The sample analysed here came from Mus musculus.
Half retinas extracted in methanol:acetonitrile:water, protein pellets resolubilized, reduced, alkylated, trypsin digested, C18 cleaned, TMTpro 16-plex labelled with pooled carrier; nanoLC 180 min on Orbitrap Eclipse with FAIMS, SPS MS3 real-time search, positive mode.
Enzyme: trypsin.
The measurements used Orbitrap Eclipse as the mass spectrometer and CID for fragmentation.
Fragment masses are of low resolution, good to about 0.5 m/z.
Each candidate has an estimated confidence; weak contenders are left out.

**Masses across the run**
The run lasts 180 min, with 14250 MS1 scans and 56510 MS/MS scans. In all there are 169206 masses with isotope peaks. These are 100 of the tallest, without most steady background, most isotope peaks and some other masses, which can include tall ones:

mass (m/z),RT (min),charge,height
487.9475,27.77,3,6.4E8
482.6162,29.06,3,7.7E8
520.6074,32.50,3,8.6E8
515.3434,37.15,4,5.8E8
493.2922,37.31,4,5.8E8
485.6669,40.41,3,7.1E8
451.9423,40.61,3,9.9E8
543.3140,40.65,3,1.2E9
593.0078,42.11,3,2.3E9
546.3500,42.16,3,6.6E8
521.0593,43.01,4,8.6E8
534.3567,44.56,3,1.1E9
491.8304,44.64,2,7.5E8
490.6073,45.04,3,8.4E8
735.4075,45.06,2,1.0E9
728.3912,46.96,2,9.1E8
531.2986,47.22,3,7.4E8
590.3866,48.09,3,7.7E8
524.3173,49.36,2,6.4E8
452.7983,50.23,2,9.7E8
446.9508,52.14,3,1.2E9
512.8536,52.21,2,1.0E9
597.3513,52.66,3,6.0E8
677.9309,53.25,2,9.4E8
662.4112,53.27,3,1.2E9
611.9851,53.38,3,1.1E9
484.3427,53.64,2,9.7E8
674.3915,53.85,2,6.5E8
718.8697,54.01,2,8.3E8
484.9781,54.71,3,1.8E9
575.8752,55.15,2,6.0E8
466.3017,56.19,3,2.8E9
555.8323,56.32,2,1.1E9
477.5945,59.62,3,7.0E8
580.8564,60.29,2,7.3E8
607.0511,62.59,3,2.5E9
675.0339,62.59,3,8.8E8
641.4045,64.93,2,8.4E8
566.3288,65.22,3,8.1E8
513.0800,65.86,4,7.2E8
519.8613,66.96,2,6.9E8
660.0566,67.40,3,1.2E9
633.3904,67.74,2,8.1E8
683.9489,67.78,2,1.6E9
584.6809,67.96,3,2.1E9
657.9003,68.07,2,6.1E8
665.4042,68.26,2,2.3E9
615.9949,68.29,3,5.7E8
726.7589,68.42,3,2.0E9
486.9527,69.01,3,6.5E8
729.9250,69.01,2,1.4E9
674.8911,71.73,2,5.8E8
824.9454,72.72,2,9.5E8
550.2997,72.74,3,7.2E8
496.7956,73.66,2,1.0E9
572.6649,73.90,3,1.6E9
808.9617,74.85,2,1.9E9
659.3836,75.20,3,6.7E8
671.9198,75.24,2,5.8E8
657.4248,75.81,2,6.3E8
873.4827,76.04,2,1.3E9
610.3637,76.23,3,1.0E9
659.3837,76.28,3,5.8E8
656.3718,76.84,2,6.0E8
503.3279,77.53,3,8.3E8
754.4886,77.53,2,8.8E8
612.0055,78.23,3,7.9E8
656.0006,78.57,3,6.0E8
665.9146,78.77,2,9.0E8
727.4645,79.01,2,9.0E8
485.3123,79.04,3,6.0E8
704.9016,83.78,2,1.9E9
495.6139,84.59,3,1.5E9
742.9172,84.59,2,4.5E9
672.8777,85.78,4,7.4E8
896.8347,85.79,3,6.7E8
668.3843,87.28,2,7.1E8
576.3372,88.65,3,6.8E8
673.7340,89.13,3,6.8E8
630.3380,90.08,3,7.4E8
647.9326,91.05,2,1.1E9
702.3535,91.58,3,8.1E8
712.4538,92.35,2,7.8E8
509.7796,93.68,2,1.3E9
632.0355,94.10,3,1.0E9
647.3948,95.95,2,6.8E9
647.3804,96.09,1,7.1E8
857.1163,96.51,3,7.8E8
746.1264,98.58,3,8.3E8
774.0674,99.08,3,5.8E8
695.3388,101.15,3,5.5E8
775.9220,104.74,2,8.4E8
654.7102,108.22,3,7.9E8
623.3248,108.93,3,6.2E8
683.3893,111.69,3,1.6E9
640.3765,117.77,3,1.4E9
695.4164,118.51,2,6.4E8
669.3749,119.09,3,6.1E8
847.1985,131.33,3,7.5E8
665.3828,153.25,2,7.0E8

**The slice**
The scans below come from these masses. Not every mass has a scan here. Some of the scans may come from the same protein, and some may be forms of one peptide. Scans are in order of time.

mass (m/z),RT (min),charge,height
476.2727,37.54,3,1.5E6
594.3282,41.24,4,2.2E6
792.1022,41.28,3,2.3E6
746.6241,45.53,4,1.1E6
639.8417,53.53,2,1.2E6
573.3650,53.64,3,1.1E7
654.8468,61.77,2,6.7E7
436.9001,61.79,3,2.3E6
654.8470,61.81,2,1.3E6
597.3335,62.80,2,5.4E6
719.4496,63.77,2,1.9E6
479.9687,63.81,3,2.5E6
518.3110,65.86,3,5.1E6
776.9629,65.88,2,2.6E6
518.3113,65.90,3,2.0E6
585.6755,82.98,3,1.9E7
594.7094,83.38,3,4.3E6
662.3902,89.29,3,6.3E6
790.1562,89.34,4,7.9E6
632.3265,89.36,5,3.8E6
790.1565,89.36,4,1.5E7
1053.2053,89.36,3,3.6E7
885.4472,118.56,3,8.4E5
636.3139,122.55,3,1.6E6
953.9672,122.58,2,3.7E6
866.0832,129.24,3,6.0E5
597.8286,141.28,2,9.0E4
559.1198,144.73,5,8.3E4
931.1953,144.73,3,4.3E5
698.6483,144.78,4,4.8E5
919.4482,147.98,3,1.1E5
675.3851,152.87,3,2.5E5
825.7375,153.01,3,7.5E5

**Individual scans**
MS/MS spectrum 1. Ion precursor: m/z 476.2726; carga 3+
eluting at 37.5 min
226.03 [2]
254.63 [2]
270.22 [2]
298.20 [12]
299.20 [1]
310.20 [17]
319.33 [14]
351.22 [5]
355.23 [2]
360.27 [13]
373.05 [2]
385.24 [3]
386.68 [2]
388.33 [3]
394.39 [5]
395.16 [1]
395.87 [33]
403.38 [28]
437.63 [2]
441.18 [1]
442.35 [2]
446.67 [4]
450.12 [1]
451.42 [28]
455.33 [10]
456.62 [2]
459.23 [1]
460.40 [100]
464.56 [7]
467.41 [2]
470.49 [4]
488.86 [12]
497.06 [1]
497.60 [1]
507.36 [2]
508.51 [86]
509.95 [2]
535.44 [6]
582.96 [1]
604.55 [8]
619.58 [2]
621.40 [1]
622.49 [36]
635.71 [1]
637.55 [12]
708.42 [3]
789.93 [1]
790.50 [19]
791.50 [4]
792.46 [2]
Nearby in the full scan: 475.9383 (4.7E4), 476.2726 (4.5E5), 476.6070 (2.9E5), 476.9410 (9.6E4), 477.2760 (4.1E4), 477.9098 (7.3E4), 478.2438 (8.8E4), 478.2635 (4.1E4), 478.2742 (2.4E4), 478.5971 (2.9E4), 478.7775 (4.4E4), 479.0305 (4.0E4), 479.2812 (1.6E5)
Candidates, best first:
* (tmtpro)-TESPAEGK(tmtpro) | 99%
From: Matrin-3 (Matr3, Q8K310)
Matched peaks: 451.42 (y1 +K(tmtpro)), 508.51 (y2 +G), 637.55 (y3 +E), 319.33 (y3(2+)), 708.42 (y4 +A), 403.38 (y5(2+) +P), 535.44 (b2 +(tmtpro)-TE), 622.49 (b3 +S), 360.27 (b4(2+) +P), 790.50 (b5 +A), 395.87 (b5(2+)), 460.40 (b6(2+) +E), 488.86 (b7(2+) +G), 394.39 (y5-18(2+)), 507.36 (a2), 470.49 (precursor-18(3+)), 791.50 (b5+i)

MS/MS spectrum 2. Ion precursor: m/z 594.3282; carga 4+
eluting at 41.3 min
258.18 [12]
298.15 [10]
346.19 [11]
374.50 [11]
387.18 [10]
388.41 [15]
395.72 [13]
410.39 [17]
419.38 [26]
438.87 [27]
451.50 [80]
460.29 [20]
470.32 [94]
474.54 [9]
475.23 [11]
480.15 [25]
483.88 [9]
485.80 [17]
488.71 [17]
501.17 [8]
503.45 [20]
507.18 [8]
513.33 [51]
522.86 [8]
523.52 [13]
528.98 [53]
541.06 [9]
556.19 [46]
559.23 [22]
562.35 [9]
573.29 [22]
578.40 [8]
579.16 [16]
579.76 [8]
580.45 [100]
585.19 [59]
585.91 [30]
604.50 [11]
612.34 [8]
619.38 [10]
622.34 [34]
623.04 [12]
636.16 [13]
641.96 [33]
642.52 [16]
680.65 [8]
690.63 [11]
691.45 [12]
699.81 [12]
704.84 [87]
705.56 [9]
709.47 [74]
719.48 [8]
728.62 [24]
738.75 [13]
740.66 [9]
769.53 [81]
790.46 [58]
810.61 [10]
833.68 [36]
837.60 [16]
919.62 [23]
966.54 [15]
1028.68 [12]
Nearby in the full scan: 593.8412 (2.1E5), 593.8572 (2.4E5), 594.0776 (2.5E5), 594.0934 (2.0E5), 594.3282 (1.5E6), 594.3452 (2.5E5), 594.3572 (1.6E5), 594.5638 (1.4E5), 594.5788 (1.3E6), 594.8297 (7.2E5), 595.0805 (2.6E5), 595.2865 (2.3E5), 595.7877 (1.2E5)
Against scan 1, this peptide measures about 947.49 Da heavier. Shared peaks include scan 1's b3, b5, b6(2+) and y1. Shifted by that mass, divided by the ion's charge: scan 1's b4(2+) to 833.68 (b10(2+) here).
Candidates, best first:
* (tmtpro)-TESPAEGK(tmtpro)EQEEK(tmtpro) | 99%
From: Matrin-3 (Matr3, Q8K310)
Matched peaks: 451.50 (y1 +K(tmtpro)), 580.45 (y2 +E), 709.47 (y3 +E), 837.60 (y4 +Q), 419.38 (y4(2+)), 966.54 (y5 +E), 483.88 (y5(2+)), 728.62 (y7(2+) +GK(tmtpro)), 528.98 (y8(3+) +E), 585.19 (y10(3+) +PA), 622.34 (b3 +(tmtpro)-TES), 719.48 (b4 +P), 790.46 (b5 +A), 919.62 (b6 +E), 460.29 (b6(2+)), 704.84 (b8(2+) +GK(tmtpro)), 769.53 (b9(2+) +E), 833.68 (b10(2+) +Q)

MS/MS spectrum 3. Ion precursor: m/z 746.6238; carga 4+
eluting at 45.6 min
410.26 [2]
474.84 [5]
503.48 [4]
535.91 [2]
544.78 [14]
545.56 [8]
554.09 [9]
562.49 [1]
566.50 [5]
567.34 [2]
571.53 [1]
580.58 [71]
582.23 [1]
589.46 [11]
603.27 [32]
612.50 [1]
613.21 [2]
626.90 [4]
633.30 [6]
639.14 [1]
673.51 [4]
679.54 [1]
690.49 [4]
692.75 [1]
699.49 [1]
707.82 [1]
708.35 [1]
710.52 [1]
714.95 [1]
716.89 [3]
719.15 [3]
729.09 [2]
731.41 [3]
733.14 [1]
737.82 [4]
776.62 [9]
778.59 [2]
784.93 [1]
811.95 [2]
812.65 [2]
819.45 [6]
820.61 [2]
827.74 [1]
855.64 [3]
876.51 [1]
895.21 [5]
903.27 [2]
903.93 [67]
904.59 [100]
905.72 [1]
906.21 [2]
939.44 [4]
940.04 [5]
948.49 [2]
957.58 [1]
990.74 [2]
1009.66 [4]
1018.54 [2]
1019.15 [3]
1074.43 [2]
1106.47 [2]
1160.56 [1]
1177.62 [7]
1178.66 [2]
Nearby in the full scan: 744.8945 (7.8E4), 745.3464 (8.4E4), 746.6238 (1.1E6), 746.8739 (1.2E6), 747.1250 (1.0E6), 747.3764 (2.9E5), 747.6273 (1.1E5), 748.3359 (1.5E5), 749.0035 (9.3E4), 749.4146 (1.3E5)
Candidates, best first:
* (tmtpro)-QEAGEEGTAPSAN(deam)GDTK(tmtpro)VEEAQR | 90%
From: High mobility group nucleosome-binding domain-containing protein 3 (Hmgn3, Q9DCB1)
Matched peaks: 731.41 (y6), 776.62 (y11(2+)), 855.64 (y13(2+) +SA), 903.93 (y14(2+) +P), 603.27 (y14(3+)), 939.44 (y15(2+) +A), 633.30 (b3 +(tmtpro)-QEA), 819.45 (b5 +GE), 948.49 (b6 +E), 554.09 (b8(2+) +GT), 1177.62 (b9 +A), 589.46 (b9(2+)), 716.89 (b12(2+) +PSA), 1009.66 (y17-18(2+)), 544.78 (b8-18(2+)), 820.61 (b5+i), 1178.66 (b9+i)

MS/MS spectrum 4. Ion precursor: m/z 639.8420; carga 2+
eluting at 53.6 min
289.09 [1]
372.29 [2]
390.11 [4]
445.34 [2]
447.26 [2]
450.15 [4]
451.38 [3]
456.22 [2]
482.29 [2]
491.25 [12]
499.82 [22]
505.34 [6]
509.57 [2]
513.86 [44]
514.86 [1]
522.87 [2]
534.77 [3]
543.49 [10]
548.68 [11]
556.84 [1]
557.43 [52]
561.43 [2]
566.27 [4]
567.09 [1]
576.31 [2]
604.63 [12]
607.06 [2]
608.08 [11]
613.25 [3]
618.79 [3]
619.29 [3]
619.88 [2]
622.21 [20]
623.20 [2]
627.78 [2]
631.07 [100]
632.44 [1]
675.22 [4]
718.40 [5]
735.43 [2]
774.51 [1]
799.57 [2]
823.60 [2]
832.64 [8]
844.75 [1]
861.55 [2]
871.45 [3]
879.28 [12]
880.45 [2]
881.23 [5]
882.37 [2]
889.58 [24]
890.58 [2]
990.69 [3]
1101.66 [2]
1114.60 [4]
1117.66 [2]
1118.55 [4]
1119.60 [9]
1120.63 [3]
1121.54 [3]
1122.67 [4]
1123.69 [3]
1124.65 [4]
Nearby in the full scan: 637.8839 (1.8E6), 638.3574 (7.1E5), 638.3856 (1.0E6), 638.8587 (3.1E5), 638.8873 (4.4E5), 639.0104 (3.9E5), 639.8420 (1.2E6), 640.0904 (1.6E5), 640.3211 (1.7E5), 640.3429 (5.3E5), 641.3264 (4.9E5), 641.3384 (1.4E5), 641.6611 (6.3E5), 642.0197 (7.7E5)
Candidates, best first:
* (tmtpro)-SIVNNGHSF | 99%
From: Carbonic anhydrase 2 (Ca2, P00920)
Matched peaks: 390.11 (y3 +HSF), 675.22 (y6 +NNG), 505.34 (b2 +(tmtpro)-SI), 604.63 (b3 +V), 718.40 (b4 +N), 832.64 (b5 +N), 889.58 (b6 +G), 513.86 (b7(2+) +H), 557.43 (b8(2+) +S), 871.45 (b6-18), 631.07 (precursor-18(2+)), 890.58 (b6+i)

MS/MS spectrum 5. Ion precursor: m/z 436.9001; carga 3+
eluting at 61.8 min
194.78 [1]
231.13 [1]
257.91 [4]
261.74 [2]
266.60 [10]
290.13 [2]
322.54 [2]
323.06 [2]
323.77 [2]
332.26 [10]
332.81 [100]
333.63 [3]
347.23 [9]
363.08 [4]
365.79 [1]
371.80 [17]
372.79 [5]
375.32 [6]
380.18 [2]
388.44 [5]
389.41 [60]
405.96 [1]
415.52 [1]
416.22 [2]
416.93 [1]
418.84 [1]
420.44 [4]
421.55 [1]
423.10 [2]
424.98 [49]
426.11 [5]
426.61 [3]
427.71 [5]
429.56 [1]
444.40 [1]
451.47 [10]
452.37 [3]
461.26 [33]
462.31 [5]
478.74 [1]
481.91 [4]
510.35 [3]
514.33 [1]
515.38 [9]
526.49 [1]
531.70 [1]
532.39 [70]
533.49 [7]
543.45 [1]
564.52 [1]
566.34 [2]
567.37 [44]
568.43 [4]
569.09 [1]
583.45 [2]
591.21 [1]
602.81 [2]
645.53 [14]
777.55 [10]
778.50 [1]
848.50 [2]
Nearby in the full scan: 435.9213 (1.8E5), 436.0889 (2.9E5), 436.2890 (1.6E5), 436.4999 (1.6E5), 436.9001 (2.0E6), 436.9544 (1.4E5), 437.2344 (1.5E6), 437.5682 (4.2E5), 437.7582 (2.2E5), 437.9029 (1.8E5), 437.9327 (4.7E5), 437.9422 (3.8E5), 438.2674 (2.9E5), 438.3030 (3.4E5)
Candidates, best first:
* (tmtpro)-DFPIANGDR | 99%
From: Carbonic anhydrase 2 (Ca2, P00920)
Matched peaks: 290.13 (y2 +DR), 347.23 (y3 +G), 461.26 (y4 +N), 532.39 (y5 +A), 266.60 (y5(2+)), 645.53 (y6 +I), 371.80 (y7(2+) +P), 420.44 (b1 +(tmtpro)-D), 567.37 (b2 +F), 332.81 (b3(2+) +P), 777.55 (b4 +I), 389.41 (b4(2+)), 848.50 (b5 +A), 424.98 (b5(2+)), 481.91 (b6(2+) +N), 510.35 (b7(2+) +G), 515.38 (y5-17), 421.55 (b1+i), 462.31 (y4+i), 533.49 (y5+i), 568.43 (b2+i), 778.50 (b4+i)

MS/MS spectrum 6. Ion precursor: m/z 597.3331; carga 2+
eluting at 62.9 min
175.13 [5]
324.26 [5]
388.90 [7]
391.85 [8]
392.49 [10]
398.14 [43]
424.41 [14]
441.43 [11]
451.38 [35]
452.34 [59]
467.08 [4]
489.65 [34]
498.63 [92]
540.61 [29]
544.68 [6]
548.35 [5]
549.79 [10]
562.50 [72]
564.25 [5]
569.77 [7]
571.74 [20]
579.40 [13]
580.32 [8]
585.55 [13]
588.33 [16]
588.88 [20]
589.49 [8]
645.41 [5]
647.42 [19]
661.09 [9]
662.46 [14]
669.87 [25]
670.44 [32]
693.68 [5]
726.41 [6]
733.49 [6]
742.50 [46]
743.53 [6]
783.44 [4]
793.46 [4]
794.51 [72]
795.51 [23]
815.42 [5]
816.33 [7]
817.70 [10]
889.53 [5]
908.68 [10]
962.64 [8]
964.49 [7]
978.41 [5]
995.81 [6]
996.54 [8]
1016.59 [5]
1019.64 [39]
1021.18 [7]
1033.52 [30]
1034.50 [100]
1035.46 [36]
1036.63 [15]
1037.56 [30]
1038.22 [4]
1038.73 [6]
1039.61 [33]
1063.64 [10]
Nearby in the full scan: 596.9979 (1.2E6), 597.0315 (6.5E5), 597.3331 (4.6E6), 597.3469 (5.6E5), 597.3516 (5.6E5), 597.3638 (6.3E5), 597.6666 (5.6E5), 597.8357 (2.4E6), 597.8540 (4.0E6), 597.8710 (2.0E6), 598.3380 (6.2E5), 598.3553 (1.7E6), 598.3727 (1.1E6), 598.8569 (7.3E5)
Compared with scan 5, this peptide measures about 115.03 Da lighter. The peaks in common include scan 5's y6. Shifted by that mass: scan 5's b2 to 452.34 (b1 here), b4 to 662.46 (b3 here), b5 to 733.49 (b4 here), y2 to 175.13 (y1 here).
Candidates, best first:
* (tmtpro)-FPIANGDR | 60%
From: Carbonic anhydrase 2 (Ca2, P00920), if the peptide is right
Matched peaks: 175.13 (y1 +R), 645.41 (y6), 742.50 (y7 +P), 452.34 (b1 +(tmtpro)-F), 662.46 (b3 +PI), 733.49 (b4 +A), 1019.64 (b7 +NGD), 424.41 (a1), 588.33 (precursor-18(2+)), 743.53 (y7+i)

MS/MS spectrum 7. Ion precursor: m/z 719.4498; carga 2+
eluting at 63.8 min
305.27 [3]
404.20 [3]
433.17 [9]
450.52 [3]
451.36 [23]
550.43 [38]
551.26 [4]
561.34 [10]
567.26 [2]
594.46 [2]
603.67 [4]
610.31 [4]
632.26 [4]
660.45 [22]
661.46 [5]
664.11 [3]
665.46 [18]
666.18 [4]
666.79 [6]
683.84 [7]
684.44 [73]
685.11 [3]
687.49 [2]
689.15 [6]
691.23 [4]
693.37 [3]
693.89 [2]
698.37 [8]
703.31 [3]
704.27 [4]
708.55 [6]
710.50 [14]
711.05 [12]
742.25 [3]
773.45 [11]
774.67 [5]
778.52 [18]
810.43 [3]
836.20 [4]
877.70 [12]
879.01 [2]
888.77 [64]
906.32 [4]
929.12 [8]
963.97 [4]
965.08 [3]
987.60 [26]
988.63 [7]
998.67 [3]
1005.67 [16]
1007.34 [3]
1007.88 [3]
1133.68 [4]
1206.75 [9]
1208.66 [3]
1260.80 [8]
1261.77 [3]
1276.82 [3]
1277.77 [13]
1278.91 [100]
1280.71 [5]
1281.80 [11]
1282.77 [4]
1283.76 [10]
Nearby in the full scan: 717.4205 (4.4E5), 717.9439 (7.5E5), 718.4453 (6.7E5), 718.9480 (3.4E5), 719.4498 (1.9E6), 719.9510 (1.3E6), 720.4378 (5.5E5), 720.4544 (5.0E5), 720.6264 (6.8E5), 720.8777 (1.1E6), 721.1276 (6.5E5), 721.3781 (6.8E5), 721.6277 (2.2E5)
Candidates, best first:
* (tmtpro)-QQVLDVK(tmtpro) | 99%
From: SUMO-activating enzyme subunit 2 (Uba2, Q9Z1F9)
Matched peaks: 451.36 (y1 +K(tmtpro)), 550.43 (y2 +V), 665.46 (y3 +D), 778.52 (y4 +L), 877.70 (y5 +V), 1005.67 (y6 +Q), 433.17 (b1 +(tmtpro)-Q), 561.34 (b2 +Q), 660.45 (b3 +V), 773.45 (b4 +L), 987.60 (b6 +DV), 710.50 (precursor-18(2+)), 551.26 (y2+i), 661.46 (b3+i)

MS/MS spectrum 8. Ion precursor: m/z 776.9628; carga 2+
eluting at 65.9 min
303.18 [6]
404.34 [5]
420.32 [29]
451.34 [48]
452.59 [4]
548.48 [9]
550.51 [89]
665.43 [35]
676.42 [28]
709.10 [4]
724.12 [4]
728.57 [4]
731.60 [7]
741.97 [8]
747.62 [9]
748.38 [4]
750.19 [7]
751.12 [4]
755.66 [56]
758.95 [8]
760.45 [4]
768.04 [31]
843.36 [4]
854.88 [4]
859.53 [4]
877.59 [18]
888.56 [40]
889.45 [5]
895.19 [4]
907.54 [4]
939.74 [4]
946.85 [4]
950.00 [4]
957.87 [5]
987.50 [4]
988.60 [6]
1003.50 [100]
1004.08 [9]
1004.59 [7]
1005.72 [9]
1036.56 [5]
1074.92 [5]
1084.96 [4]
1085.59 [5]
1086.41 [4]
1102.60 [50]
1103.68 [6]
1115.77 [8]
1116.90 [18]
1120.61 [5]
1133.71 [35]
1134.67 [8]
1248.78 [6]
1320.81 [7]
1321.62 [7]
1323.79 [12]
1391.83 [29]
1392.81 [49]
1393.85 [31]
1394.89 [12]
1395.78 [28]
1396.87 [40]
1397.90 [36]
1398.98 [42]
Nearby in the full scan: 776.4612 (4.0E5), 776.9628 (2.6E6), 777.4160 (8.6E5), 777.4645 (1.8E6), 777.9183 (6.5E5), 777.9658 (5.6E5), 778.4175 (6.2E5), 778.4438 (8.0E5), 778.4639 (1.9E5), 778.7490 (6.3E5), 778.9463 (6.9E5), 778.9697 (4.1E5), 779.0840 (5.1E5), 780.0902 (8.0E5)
Compared with scan 7, this peptide measures about 115.03 Da heavier. Shared peaks include scan 7's y1, y2, y3, y5 and y6. Moved by the same mass: scan 7's b1 to 548.48 (b2 here), b2 to 676.42 (b3 here), b4 to 888.56 (b5 here), b6 to 1102.60 (b7 here).
Candidates, best first:
* (tmtpro)-DQQVLDVK(tmtpro) | 99%
From: SUMO-activating enzyme subunit 2 (Uba2, Q9Z1F9)
Matched peaks: 451.34 (y1 +K(tmtpro)), 550.51 (y2 +V), 665.43 (y3 +D), 877.59 (y5 +VL), 1005.72 (y6 +Q), 1133.71 (y7 +Q), 420.32 (b1 +(tmtpro)-D), 548.48 (b2 +Q), 676.42 (b3 +Q), 888.56 (b5 +VL), 1003.50 (b6 +D), 1102.60 (b7 +V), 760.45 (y4-18), 859.53 (y5-18), 988.60 (y6-17), 1115.77 (y7-18), 1085.59 (b7-17), 768.04 (precursor-18(2+)), 889.45 (b5+i), 1103.68 (b7+i), 1134.67 (y7+i)

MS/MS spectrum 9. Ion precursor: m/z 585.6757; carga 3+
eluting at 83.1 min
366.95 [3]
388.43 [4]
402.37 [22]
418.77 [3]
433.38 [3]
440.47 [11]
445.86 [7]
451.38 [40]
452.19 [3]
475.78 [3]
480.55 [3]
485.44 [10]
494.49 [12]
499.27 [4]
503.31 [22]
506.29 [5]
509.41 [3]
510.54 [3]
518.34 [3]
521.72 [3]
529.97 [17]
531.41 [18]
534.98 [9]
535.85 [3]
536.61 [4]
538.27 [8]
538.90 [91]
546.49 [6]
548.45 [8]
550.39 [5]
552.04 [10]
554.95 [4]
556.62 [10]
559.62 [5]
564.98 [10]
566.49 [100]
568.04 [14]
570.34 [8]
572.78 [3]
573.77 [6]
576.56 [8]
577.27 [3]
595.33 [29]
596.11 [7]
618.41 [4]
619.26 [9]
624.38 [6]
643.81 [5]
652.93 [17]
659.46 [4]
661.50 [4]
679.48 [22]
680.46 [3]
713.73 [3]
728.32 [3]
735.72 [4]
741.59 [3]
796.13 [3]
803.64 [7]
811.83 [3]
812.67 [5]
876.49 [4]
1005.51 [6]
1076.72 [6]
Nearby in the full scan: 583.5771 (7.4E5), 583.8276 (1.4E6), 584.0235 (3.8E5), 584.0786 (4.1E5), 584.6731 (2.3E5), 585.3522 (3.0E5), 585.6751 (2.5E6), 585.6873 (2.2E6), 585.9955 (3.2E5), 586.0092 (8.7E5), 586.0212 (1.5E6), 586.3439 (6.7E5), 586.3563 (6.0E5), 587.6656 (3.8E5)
Candidates, best first:
* (tmtpro)-LISNASDALDK(tmtpro) | 99%
From: Heat shock protein HSP 90-beta (Hsp90ab1, P11499) (or a close relative)
Matched peaks: 451.38 (y1 +K(tmtpro)), 566.49 (y2 +D), 679.48 (y3 +L), 531.41 (b2 +(tmtpro)-LI), 618.41 (b3 +S), 803.64 (b5 +NA), 402.37 (b5(2+)), 445.86 (b6(2+) +S), 1076.72 (b8 +DA), 538.90 (b8(2+)), 595.33 (b9(2+) +L), 652.93 (b10(2+) +D), 661.50 (y3-18), 494.49 (b7-18(2+)), 529.97 (b8-18(2+)), 503.31 (b7(2+) or y7-18(2+)), 452.19 (y1+i), 680.46 (y3+i)

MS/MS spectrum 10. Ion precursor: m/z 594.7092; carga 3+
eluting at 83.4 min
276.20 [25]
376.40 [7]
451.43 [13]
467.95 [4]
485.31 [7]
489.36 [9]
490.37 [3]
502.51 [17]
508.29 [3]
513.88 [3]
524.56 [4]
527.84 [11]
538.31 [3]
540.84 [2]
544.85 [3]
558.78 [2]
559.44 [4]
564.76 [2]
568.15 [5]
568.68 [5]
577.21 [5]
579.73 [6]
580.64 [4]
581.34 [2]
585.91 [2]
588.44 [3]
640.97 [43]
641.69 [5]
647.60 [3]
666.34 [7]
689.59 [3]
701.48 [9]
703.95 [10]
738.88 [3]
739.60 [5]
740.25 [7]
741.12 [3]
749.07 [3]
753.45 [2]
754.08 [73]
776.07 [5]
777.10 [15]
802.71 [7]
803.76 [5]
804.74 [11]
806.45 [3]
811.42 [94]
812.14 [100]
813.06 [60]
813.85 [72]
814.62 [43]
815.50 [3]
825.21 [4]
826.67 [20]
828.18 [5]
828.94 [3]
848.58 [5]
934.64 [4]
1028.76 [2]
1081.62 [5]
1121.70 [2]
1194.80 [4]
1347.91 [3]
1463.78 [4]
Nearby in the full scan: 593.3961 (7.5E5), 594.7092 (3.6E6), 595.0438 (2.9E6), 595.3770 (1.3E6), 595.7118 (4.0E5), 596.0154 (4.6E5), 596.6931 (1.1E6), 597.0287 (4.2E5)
Candidates, best first:
* (tmtpro)-ALVLFK(tmtpro)PETR | 99%
From: Photoreceptor-specific nuclear receptor (Nr2e3, Q9QXZ7)
Matched peaks: 276.20 (y2 +TR), 934.64 (y5 +K(tmtpro)PE), 467.95 (y5(2+)), 1081.62 (y6 +F), 1194.80 (y7 +L), 647.60 (y8(2+) +V), 703.95 (y9(2+) +L), 376.40 (b1 +(tmtpro)-A), 489.36 (b2 +L), 588.44 (b3 +V), 701.48 (b4 +L), 848.58 (b5 +F), 640.97 (b6(2+) +K(tmtpro)), 689.59 (b7(2+) +P), 754.08 (b8(2+) +E), 804.74 (b9(2+) +T), 485.31 (y4-17), 490.37 (b2+i)

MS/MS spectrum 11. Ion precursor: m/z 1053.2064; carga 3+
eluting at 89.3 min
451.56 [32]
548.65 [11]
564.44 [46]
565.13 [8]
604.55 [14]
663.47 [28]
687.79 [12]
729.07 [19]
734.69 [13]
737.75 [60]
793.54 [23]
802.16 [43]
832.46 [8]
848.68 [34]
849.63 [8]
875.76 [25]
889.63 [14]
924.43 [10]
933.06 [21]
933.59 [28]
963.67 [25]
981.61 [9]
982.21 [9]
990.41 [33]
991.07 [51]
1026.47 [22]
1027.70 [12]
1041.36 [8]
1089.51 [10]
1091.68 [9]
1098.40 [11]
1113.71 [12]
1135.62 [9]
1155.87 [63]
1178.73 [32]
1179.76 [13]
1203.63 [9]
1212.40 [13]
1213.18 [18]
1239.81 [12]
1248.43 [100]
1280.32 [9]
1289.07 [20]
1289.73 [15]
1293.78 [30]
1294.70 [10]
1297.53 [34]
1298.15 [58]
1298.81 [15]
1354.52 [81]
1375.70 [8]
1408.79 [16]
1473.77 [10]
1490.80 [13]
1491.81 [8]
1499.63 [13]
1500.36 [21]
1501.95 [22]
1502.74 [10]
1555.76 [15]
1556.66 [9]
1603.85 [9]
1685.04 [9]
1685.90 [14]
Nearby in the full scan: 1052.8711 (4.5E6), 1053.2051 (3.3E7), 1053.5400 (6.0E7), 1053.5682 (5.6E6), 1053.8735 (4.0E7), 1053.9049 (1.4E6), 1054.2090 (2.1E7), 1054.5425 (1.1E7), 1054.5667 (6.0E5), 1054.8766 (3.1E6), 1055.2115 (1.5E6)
Compared with scan 4, this peptide measures about 1878.93 Da heavier. Shared peaks include that scan's b3, b5 and b6.
Candidates, best first:
* (tmtpro)-SIVNNGHSFNVEFDDSQDNAVLK(tmtpro) | 99%
From: Carbonic anhydrase 2 (Ca2, P00920)
Matched peaks: 451.56 (y1 +K(tmtpro)), 564.44 (y2 +L), 663.47 (y3 +V), 734.69 (y4 +A), 848.68 (y5 +N), 963.67 (y6 +D), 1091.68 (y7 +Q), 1178.73 (y8 +S), 1293.78 (y9 +D), 1408.79 (y10 +D), 1555.76 (y11 +F), 1685.04 (y12 +E), 604.55 (b3 +(tmtpro)-SIV), 832.46 (b5 +NN), 889.63 (b6 +G), 1113.71 (b8 +HS), 1473.77 (b11 +FNV), 737.75 (b11(2+)), 802.16 (b12(2+) +E), 875.76 (b13(2+) +F), 933.06 (b14(2+) +D), 990.41 (b15(2+) +D), 1098.40 (b17(2+) +SQ), 1155.87 (b18(2+) +D), 1248.43 (b20(2+) +NA), 1297.53 (b21(2+) +V), 1354.52 (b22(2+) +L), 981.61 (b15-18(2+)), 1203.63 (b19-18(2+)), 849.63 (y5+i), 1179.76 (y8+i), 1294.70 (y9+i), 1556.66 (y11+i)

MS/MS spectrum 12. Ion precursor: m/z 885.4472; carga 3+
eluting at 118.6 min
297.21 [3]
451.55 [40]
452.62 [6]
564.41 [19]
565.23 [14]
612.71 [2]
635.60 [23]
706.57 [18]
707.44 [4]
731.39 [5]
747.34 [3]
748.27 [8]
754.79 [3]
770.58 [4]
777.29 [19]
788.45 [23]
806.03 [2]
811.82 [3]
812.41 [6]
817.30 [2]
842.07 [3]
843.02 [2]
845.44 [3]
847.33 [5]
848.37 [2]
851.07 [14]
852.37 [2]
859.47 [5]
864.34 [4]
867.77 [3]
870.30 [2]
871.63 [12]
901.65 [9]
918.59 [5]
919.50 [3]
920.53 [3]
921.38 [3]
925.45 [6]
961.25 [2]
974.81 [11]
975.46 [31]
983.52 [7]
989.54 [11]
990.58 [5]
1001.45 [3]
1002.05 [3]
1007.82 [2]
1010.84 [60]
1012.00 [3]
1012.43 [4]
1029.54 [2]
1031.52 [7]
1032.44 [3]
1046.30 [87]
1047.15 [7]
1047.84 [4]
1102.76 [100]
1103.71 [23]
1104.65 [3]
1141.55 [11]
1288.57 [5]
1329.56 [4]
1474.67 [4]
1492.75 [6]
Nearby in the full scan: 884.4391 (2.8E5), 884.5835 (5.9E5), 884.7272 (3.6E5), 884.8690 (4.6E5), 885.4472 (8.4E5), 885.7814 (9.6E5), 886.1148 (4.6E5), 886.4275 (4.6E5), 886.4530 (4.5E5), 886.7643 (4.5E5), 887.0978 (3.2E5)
Candidates, best first:
* (tmtpro)-FYDDWAPEYDQDVAALK(tmtpro) | 99%
From: Methyltransferase like 27 (Mettl27, Q8BGM4)
Matched peaks: 451.55 (y1 +K(tmtpro)), 564.41 (y2 +L), 635.60 (y3 +A), 706.57 (y4 +A), 777.29 (y11(2+)), 845.44 (b4), 1031.52 (b5 +W), 974.81 (b13(2+)), 1010.84 (b14(2+) +A), 1046.30 (b15(2+) +A), 707.44 (y4+i), 1032.44 (b5+i)

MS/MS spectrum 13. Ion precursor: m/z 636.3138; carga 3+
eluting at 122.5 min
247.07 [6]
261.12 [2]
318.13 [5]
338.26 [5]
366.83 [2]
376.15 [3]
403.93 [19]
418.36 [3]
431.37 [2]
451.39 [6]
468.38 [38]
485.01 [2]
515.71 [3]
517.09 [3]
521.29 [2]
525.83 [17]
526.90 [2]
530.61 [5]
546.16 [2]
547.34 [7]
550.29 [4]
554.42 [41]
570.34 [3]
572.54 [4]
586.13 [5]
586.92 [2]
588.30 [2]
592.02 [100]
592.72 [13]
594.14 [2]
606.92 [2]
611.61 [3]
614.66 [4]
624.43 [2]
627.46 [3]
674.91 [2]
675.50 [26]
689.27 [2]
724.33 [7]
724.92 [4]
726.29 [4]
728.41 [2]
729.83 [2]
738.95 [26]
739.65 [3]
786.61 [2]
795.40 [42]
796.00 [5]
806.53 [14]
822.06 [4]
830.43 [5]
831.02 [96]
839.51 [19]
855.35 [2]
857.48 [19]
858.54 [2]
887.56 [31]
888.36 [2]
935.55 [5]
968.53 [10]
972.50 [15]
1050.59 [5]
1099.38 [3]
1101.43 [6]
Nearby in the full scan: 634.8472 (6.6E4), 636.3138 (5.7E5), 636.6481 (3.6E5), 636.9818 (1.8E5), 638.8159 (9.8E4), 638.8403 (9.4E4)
Candidates, best first:
* (tmtpro)-LEQMEDPDDVIALD | 99%
From: SUMO-activating enzyme subunit 2 (Uba2, Q9Z1F9)
Matched peaks: 247.07 (y2 +LD), 318.13 (y3 +A), 431.37 (y4 +I), 857.48 (y8), 972.50 (y9 +D), 1101.43 (y10 +E), 418.36 (b1 +(tmtpro)-L), 547.34 (b2 +E), 675.50 (b3 +Q), 806.53 (b4 +M), 403.93 (b4(2+)), 935.55 (b5 +E), 468.38 (b5(2+)), 1050.59 (b6 +D), 525.83 (b6(2+)), 738.95 (b10(2+)), 795.40 (b11(2+) +I), 831.02 (b12(2+) +A), 887.56 (b13(2+) +L), 627.46 (y6-18), 839.51 (y8-18), 858.54 (y8+i)

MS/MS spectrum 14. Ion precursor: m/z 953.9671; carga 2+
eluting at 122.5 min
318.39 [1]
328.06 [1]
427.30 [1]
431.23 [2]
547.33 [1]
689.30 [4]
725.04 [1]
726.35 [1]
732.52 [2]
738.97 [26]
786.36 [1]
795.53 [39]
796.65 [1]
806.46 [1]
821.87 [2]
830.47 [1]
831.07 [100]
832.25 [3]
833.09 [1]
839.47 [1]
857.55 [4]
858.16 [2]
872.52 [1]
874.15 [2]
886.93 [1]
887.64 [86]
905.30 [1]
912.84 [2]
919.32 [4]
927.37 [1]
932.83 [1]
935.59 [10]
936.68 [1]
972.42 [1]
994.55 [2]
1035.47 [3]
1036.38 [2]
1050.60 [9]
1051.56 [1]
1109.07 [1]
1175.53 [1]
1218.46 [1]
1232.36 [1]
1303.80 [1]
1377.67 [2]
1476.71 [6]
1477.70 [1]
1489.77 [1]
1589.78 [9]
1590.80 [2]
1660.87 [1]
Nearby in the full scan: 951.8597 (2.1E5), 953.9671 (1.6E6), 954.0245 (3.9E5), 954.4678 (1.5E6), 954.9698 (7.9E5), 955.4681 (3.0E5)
Same neutral mass as scan 13, at another charge and at about the same time. The peaks in common include that scan's b5, b6, y4 and y8.
Candidates, best first:
* (tmtpro)-LEQMEDPDDVIALD | 90%
From: SUMO-activating enzyme subunit 2 (Uba2, Q9Z1F9)
Matched peaks: 431.23 (y4), 857.55 (y8), 935.59 (b5), 1050.60 (b6 +D), 1377.67 (b9 +PDD), 1476.71 (b10 +V), 1589.78 (b11 +I), 1660.87 (b12 +A), 936.68 (b5+i), 1051.56 (b6+i), 1477.70 (b10+i), 1590.80 (b11+i)

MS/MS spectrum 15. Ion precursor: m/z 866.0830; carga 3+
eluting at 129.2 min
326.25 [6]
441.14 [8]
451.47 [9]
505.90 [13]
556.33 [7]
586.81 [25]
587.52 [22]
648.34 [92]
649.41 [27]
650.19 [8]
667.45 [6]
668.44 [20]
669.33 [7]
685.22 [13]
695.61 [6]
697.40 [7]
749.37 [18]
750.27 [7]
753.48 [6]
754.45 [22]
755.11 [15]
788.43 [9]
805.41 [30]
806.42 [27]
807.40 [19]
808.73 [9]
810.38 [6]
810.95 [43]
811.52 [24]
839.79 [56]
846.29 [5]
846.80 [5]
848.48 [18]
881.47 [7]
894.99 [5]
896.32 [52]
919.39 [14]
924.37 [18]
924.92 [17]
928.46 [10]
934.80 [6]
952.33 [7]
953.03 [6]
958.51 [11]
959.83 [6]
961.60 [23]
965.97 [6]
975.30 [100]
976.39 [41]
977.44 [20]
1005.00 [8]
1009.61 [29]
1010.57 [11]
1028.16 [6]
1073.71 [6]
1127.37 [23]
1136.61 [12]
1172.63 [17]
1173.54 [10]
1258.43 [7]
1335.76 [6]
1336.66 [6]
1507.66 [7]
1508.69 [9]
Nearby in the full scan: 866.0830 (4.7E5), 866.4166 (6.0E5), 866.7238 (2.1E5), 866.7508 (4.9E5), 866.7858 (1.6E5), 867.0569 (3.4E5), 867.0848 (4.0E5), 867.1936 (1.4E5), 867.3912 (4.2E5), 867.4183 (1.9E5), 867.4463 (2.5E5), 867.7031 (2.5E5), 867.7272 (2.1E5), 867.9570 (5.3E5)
Candidates, best first:
* (tmtpro)-NYLDAQYYGDIGIGTPPQC(cam)F | 99%
From: Cathepsin D (Ctsd, P18242)
Matched peaks: 326.25 (y2 +C(cam)F), 648.34 (y5 +PPQ), 749.37 (y6 +T), 806.42 (y7 +G), 919.39 (y8 +I), 695.61 (b3 +(tmtpro)-NYL), 810.38 (b4 +D), 881.47 (b5 +A), 1009.61 (b6 +Q), 1172.63 (b7 +Y), 586.81 (b7(2+)), 1335.76 (b8 +Y), 668.44 (b8(2+)), 1507.66 (b10 +GD), 754.45 (b10(2+)), 810.95 (b11(2+) +I), 839.79 (b12(2+) +G), 896.32 (b13(2+) +I), 924.37 (b14(2+) +G), 975.30 (b15(2+) +T), 788.43 (y7-18), 958.51 (y9-18), 965.97 (b15-18(2+)), 1127.37 (b18-18(2+)), 667.45 (a3), 649.41 (y5+i), 750.27 (y6+i), 1010.57 (b6+i), 1173.54 (b7+i), 1336.66 (b8+i)

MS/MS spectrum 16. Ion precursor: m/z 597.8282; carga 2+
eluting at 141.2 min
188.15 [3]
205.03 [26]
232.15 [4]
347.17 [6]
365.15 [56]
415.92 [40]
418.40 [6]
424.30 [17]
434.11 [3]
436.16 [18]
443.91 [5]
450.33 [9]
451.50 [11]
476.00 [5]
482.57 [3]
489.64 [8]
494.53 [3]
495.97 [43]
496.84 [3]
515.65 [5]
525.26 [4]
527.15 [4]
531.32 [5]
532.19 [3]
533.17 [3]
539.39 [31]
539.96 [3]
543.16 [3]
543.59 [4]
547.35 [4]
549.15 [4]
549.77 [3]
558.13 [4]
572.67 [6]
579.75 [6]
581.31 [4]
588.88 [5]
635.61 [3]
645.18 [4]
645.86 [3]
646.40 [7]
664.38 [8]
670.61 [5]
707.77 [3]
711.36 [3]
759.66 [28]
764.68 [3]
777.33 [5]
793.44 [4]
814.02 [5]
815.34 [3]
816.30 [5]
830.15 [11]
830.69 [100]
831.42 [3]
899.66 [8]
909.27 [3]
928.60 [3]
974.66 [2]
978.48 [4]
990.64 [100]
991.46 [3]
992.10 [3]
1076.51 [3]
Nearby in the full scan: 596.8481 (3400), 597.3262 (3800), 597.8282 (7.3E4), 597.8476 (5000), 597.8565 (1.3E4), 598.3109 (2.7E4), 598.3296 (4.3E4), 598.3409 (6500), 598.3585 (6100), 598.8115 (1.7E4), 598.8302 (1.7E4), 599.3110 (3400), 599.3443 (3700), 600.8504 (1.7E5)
Candidates, best first:
* (tmtpro)-ILDIAC(cam)W | 99%
From: Cathepsin D (Ctsd, P18242)
Matched peaks: 205.03 (y1 +W), 365.15 (y2 +C(cam)), 436.16 (y3 +A), 549.15 (y4 +I), 664.38 (y5 +D), 777.33 (y6 +L), 418.40 (b1 +(tmtpro)-I), 759.66 (b4 +LDI), 830.69 (b5 +A), 990.64 (b6 +C(cam)), 347.17 (y2-18), 991.46 (b6+i)

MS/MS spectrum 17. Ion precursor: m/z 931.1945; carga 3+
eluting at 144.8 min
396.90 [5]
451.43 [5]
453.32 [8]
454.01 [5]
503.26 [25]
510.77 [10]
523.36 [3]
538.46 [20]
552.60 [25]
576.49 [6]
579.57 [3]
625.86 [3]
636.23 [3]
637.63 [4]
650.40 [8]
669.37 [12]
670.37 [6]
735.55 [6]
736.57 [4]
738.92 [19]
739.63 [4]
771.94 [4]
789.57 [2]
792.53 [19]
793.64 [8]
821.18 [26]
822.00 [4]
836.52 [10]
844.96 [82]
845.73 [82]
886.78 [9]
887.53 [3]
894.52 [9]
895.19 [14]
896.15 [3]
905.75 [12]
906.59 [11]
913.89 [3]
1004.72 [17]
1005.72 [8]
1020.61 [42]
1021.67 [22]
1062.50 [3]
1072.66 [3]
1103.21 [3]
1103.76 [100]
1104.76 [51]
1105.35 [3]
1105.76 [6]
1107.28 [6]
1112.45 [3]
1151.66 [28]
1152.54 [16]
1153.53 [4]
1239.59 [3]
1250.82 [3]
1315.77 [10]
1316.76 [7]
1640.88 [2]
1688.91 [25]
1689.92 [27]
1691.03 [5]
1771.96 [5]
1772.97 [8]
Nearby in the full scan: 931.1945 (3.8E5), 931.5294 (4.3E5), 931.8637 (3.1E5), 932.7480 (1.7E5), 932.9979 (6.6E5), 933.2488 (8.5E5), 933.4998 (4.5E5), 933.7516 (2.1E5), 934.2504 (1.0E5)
Candidates, best first:
* (tmtpro)-AFLVGIVVPDPEVMPSWAQK(tmtpro) | 99%
From: Long-chain-fatty-acid--CoA ligase 6 (Acsl6, Q91WC3)
Matched peaks: 451.43 (y1 +K(tmtpro)), 650.40 (y3 +AQ), 836.52 (y4 +W), 1020.61 (y6 +PS), 510.77 (y6(2+)), 1151.66 (y7 +M), 576.49 (y7(2+)), 1250.82 (y8 +V), 625.86 (y8(2+)), 738.92 (y10(2+) +PE), 1688.91 (y12 +PD), 844.96 (y12(2+)), 894.52 (y13(2+) +V), 523.36 (b2 +(tmtpro)-AF), 735.55 (b4 +LV), 792.53 (b5 +G), 905.75 (b6 +I), 1004.72 (b7 +V), 1103.76 (b8 +V), 552.60 (b8(2+)), 1315.77 (b10 +PD), 1640.88 (b13 +PEV), 821.18 (b13(2+)), 1771.96 (b14 +M), 886.78 (b14(2+)), 1107.28 (b18(2+)), 887.53 (b6-18), 793.64 (b5+i), 1005.72 (b7+i), 1021.67 (y6+i), 1104.76 (b8+i), 1152.54 (y7+i), 1316.76 (b10+i), 1689.92 (y12+i)

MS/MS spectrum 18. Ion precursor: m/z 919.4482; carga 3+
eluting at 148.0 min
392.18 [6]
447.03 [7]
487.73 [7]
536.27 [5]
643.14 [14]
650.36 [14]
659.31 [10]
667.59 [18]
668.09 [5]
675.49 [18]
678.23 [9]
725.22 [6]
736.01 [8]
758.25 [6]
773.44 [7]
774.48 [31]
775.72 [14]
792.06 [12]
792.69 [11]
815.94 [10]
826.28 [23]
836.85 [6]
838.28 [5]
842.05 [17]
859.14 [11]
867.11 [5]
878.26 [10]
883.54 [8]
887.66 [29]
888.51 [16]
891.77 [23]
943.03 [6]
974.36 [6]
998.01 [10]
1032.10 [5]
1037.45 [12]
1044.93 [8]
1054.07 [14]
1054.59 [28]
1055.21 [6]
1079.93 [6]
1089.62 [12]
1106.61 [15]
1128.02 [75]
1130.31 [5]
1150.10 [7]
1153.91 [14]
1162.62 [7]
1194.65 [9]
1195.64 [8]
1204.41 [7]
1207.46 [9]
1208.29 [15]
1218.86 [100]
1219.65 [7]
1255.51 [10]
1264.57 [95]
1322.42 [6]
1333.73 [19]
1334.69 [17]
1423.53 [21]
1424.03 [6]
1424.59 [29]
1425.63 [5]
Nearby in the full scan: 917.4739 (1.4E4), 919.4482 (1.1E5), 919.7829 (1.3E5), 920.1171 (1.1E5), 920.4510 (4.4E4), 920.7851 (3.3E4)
Candidates, best first:
* (tmtpro)-SPSVVISDDEPGYDLDLFC(cam)IPN | 90%
From: Hypoxanthine-guanine phosphoribosyltransferase (Hprt1, P00493)
Matched peaks: 650.36 (y5), 1106.61 (y9), 392.18 (b1 +(tmtpro)-S), 675.49 (b4 +PSV), 774.48 (b5 +V), 887.66 (b6 +I), 1089.62 (b8 +SD), 1333.73 (b10 +DE), 667.59 (b10(2+)), 826.28 (b13(2+) +PGY), 883.54 (b14(2+) +D), 1054.07 (b17(2+) +LDL), 1128.02 (b18(2+) +F), 1264.57 (b20(2+) +C(cam)I), 888.51 (b6+i), 1334.69 (b10+i)

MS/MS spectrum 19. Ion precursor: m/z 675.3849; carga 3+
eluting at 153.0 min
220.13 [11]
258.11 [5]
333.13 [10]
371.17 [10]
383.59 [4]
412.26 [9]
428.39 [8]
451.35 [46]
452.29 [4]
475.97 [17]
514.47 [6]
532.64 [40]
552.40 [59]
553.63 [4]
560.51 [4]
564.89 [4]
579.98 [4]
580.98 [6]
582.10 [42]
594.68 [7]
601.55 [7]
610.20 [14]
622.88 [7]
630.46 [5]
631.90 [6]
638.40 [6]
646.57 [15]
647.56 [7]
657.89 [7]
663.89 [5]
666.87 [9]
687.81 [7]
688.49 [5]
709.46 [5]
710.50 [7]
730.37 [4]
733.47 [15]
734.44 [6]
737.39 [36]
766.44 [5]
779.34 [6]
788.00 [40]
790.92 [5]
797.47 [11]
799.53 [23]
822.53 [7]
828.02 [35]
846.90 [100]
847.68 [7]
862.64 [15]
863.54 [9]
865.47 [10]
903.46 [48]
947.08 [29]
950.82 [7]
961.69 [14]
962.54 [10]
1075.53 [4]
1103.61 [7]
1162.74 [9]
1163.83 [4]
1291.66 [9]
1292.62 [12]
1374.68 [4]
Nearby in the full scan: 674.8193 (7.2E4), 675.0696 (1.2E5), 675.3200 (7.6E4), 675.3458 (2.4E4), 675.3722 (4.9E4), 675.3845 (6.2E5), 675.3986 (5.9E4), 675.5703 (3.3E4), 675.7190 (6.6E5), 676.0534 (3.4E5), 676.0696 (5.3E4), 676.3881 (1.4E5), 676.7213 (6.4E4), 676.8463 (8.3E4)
Candidates, best first:
* (tmtpro)-YQLLQLVEPFGVISN | 90%
From: Matrin-3 (Matr3, Q8K310)
Matched peaks: 220.13 (y2 +SN), 333.13 (y3 +I), 733.47 (y7), 862.64 (y8 +E), 961.69 (y9 +V), 709.46 (b3 +(tmtpro)-YQL), 822.53 (b4 +L), 950.82 (b5 +Q), 475.97 (b5(2+)), 532.64 (b6(2+) +L), 1162.74 (b7 +V), 582.10 (b7(2+)), 1291.66 (b8 +E), 646.57 (b8(2+)), 846.90 (b12(2+)), 903.46 (b13(2+) +I), 788.00 (b11-18(2+)), 734.44 (y7+i), 863.54 (y8+i), 962.54 (y9+i), 1163.83 (b7+i)

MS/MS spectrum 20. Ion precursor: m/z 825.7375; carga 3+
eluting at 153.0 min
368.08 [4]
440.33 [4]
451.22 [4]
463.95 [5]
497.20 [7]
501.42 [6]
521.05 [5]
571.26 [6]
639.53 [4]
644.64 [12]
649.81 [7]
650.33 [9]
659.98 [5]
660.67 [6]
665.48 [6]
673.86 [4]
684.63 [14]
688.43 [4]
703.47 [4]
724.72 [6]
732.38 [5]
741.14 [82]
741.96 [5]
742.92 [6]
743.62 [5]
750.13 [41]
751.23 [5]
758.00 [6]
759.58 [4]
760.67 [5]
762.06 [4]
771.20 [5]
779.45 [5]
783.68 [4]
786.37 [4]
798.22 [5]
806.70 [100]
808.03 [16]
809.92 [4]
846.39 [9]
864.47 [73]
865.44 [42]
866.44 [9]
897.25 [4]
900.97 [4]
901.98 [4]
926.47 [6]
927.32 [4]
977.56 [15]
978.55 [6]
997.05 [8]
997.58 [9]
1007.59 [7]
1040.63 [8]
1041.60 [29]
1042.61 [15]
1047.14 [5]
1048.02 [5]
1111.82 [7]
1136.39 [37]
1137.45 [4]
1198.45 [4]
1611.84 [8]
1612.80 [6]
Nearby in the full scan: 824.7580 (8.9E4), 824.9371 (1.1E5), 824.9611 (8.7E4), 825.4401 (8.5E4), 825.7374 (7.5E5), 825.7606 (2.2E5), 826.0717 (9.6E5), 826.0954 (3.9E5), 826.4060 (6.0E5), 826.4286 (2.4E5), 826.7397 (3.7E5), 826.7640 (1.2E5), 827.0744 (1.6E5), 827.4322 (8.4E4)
Candidates, best first:
* (tmtpro)-AAFANFDPC(cam)SLLPGNLDYW | 90%
From: Carbonic anhydrase 2 (Ca2, P00920)
Matched peaks: 368.08 (y2 +YW), 864.47 (y7), 977.56 (y8 +L), 665.48 (b4), 779.45 (b5 +N), 926.47 (b6 +F), 1041.60 (b7 +D), 750.13 (b11(2+)), 1611.84 (b12 +L), 806.70 (b12(2+)), 997.05 (b16(2+)), 1136.39 (b18(2+) +DY), 684.63 (b10-18(2+)), 741.14 (b11-18(2+)), 846.39 (y7-18 or b13-18(2+)), 865.44 (y7+i), 927.32 (b6+i), 978.55 (y8+i), 1042.61 (b7+i), 1612.80 (b12+i)

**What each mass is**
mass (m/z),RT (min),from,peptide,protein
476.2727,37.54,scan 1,(tmtpro)-TESPAEGK(tmtpro),Matr3
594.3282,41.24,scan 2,(tmtpro)-TESPAEGK(tmtpro)EQEEK(tmtpro),Matr3
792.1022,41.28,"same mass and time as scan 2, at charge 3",(tmtpro)-TESPAEGK(tmtpro)EQEEK(tmtpro),Matr3
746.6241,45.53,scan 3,(tmtpro)-QEAGEEGTAPSAN(deam)GDTK(tmtpro)VEEAQR,Hmgn3
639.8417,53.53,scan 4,(tmtpro)-SIVNNGHSF,Ca2
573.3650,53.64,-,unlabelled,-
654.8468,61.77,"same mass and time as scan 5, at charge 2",(tmtpro)-DFPIANGDR,Ca2
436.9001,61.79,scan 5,(tmtpro)-DFPIANGDR,Ca2
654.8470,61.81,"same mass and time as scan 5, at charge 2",(tmtpro)-DFPIANGDR,Ca2
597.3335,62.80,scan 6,(tmtpro)-FPIANGDR (uncertain),"Ca2, if the peptide is right"
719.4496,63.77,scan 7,(tmtpro)-QQVLDVK(tmtpro),Uba2
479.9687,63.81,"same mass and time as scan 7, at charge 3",(tmtpro)-QQVLDVK(tmtpro),Uba2
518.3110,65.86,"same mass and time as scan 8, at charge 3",(tmtpro)-DQQVLDVK(tmtpro),Uba2
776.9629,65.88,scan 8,(tmtpro)-DQQVLDVK(tmtpro),Uba2
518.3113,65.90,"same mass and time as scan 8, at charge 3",(tmtpro)-DQQVLDVK(tmtpro),Uba2
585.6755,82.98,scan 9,(tmtpro)-LISNASDALDK(tmtpro),Hsp90ab1 (or a close relative)
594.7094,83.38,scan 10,(tmtpro)-ALVLFK(tmtpro)PETR,Nr2e3
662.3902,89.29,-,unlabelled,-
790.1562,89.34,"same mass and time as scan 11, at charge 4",(tmtpro)-SIVNNGHSFNVEFDDSQDNAVLK(tmtpro),Ca2
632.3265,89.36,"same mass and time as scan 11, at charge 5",(tmtpro)-SIVNNGHSFNVEFDDSQDNAVLK(tmtpro),Ca2
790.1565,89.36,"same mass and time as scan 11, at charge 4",(tmtpro)-SIVNNGHSFNVEFDDSQDNAVLK(tmtpro),Ca2
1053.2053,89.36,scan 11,(tmtpro)-SIVNNGHSFNVEFDDSQDNAVLK(tmtpro),Ca2
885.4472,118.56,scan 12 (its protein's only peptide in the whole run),(tmtpro)-FYDDWAPEYDQDVAALK(tmtpro),Mettl27 (rests on one peptide)
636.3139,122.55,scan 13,(tmtpro)-LEQMEDPDDVIALD,Uba2
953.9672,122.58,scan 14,(tmtpro)-LEQMEDPDDVIALD,Uba2
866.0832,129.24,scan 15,(tmtpro)-NYLDAQYYGDIGIGTPPQC(cam)F,Ctsd
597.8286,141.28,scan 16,(tmtpro)-ILDIAC(cam)W,Ctsd
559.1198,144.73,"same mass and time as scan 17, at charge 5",(tmtpro)-AFLVGIVVPDPEVMPSWAQK(tmtpro),Acsl6
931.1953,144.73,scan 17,(tmtpro)-AFLVGIVVPDPEVMPSWAQK(tmtpro),Acsl6
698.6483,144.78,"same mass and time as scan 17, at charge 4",(tmtpro)-AFLVGIVVPDPEVMPSWAQK(tmtpro),Acsl6
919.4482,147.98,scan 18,(tmtpro)-SPSVVISDDEPGYDLDLFC(cam)IPN,Hprt1
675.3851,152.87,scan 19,(tmtpro)-YQLLQLVEPFGVISN,Matr3
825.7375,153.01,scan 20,(tmtpro)-AAFANFDPC(cam)SLLPGNLDYW,Ca2

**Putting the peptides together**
- Scans 1, 2 and 19: 3 peptides of Matrin-3 (Matr3, Q8K310). These scans cover residues 413-427 and 617-629 of its 846 residues.
- Scans 4, 5, 11 and 20: 4 peptides of Carbonic anhydrase 2 (Ca2, P00920). These scans cover residues 19-27, 58-80 and 173-191 of its 260 residues. Scan 6 may belong here too.
- Scans 7, 8, 13 and 14: 3 peptides of SUMO-activating enzyme subunit 2 (Uba2, Q9Z1F9). These scans cover residues 307-314 and 625-638 of its 638 residues.
- Scans 15 and 16: 2 peptides of Cathepsin D (Ctsd, P18242). These scans cover residues 73-92 and 112-118 of its 410 residues.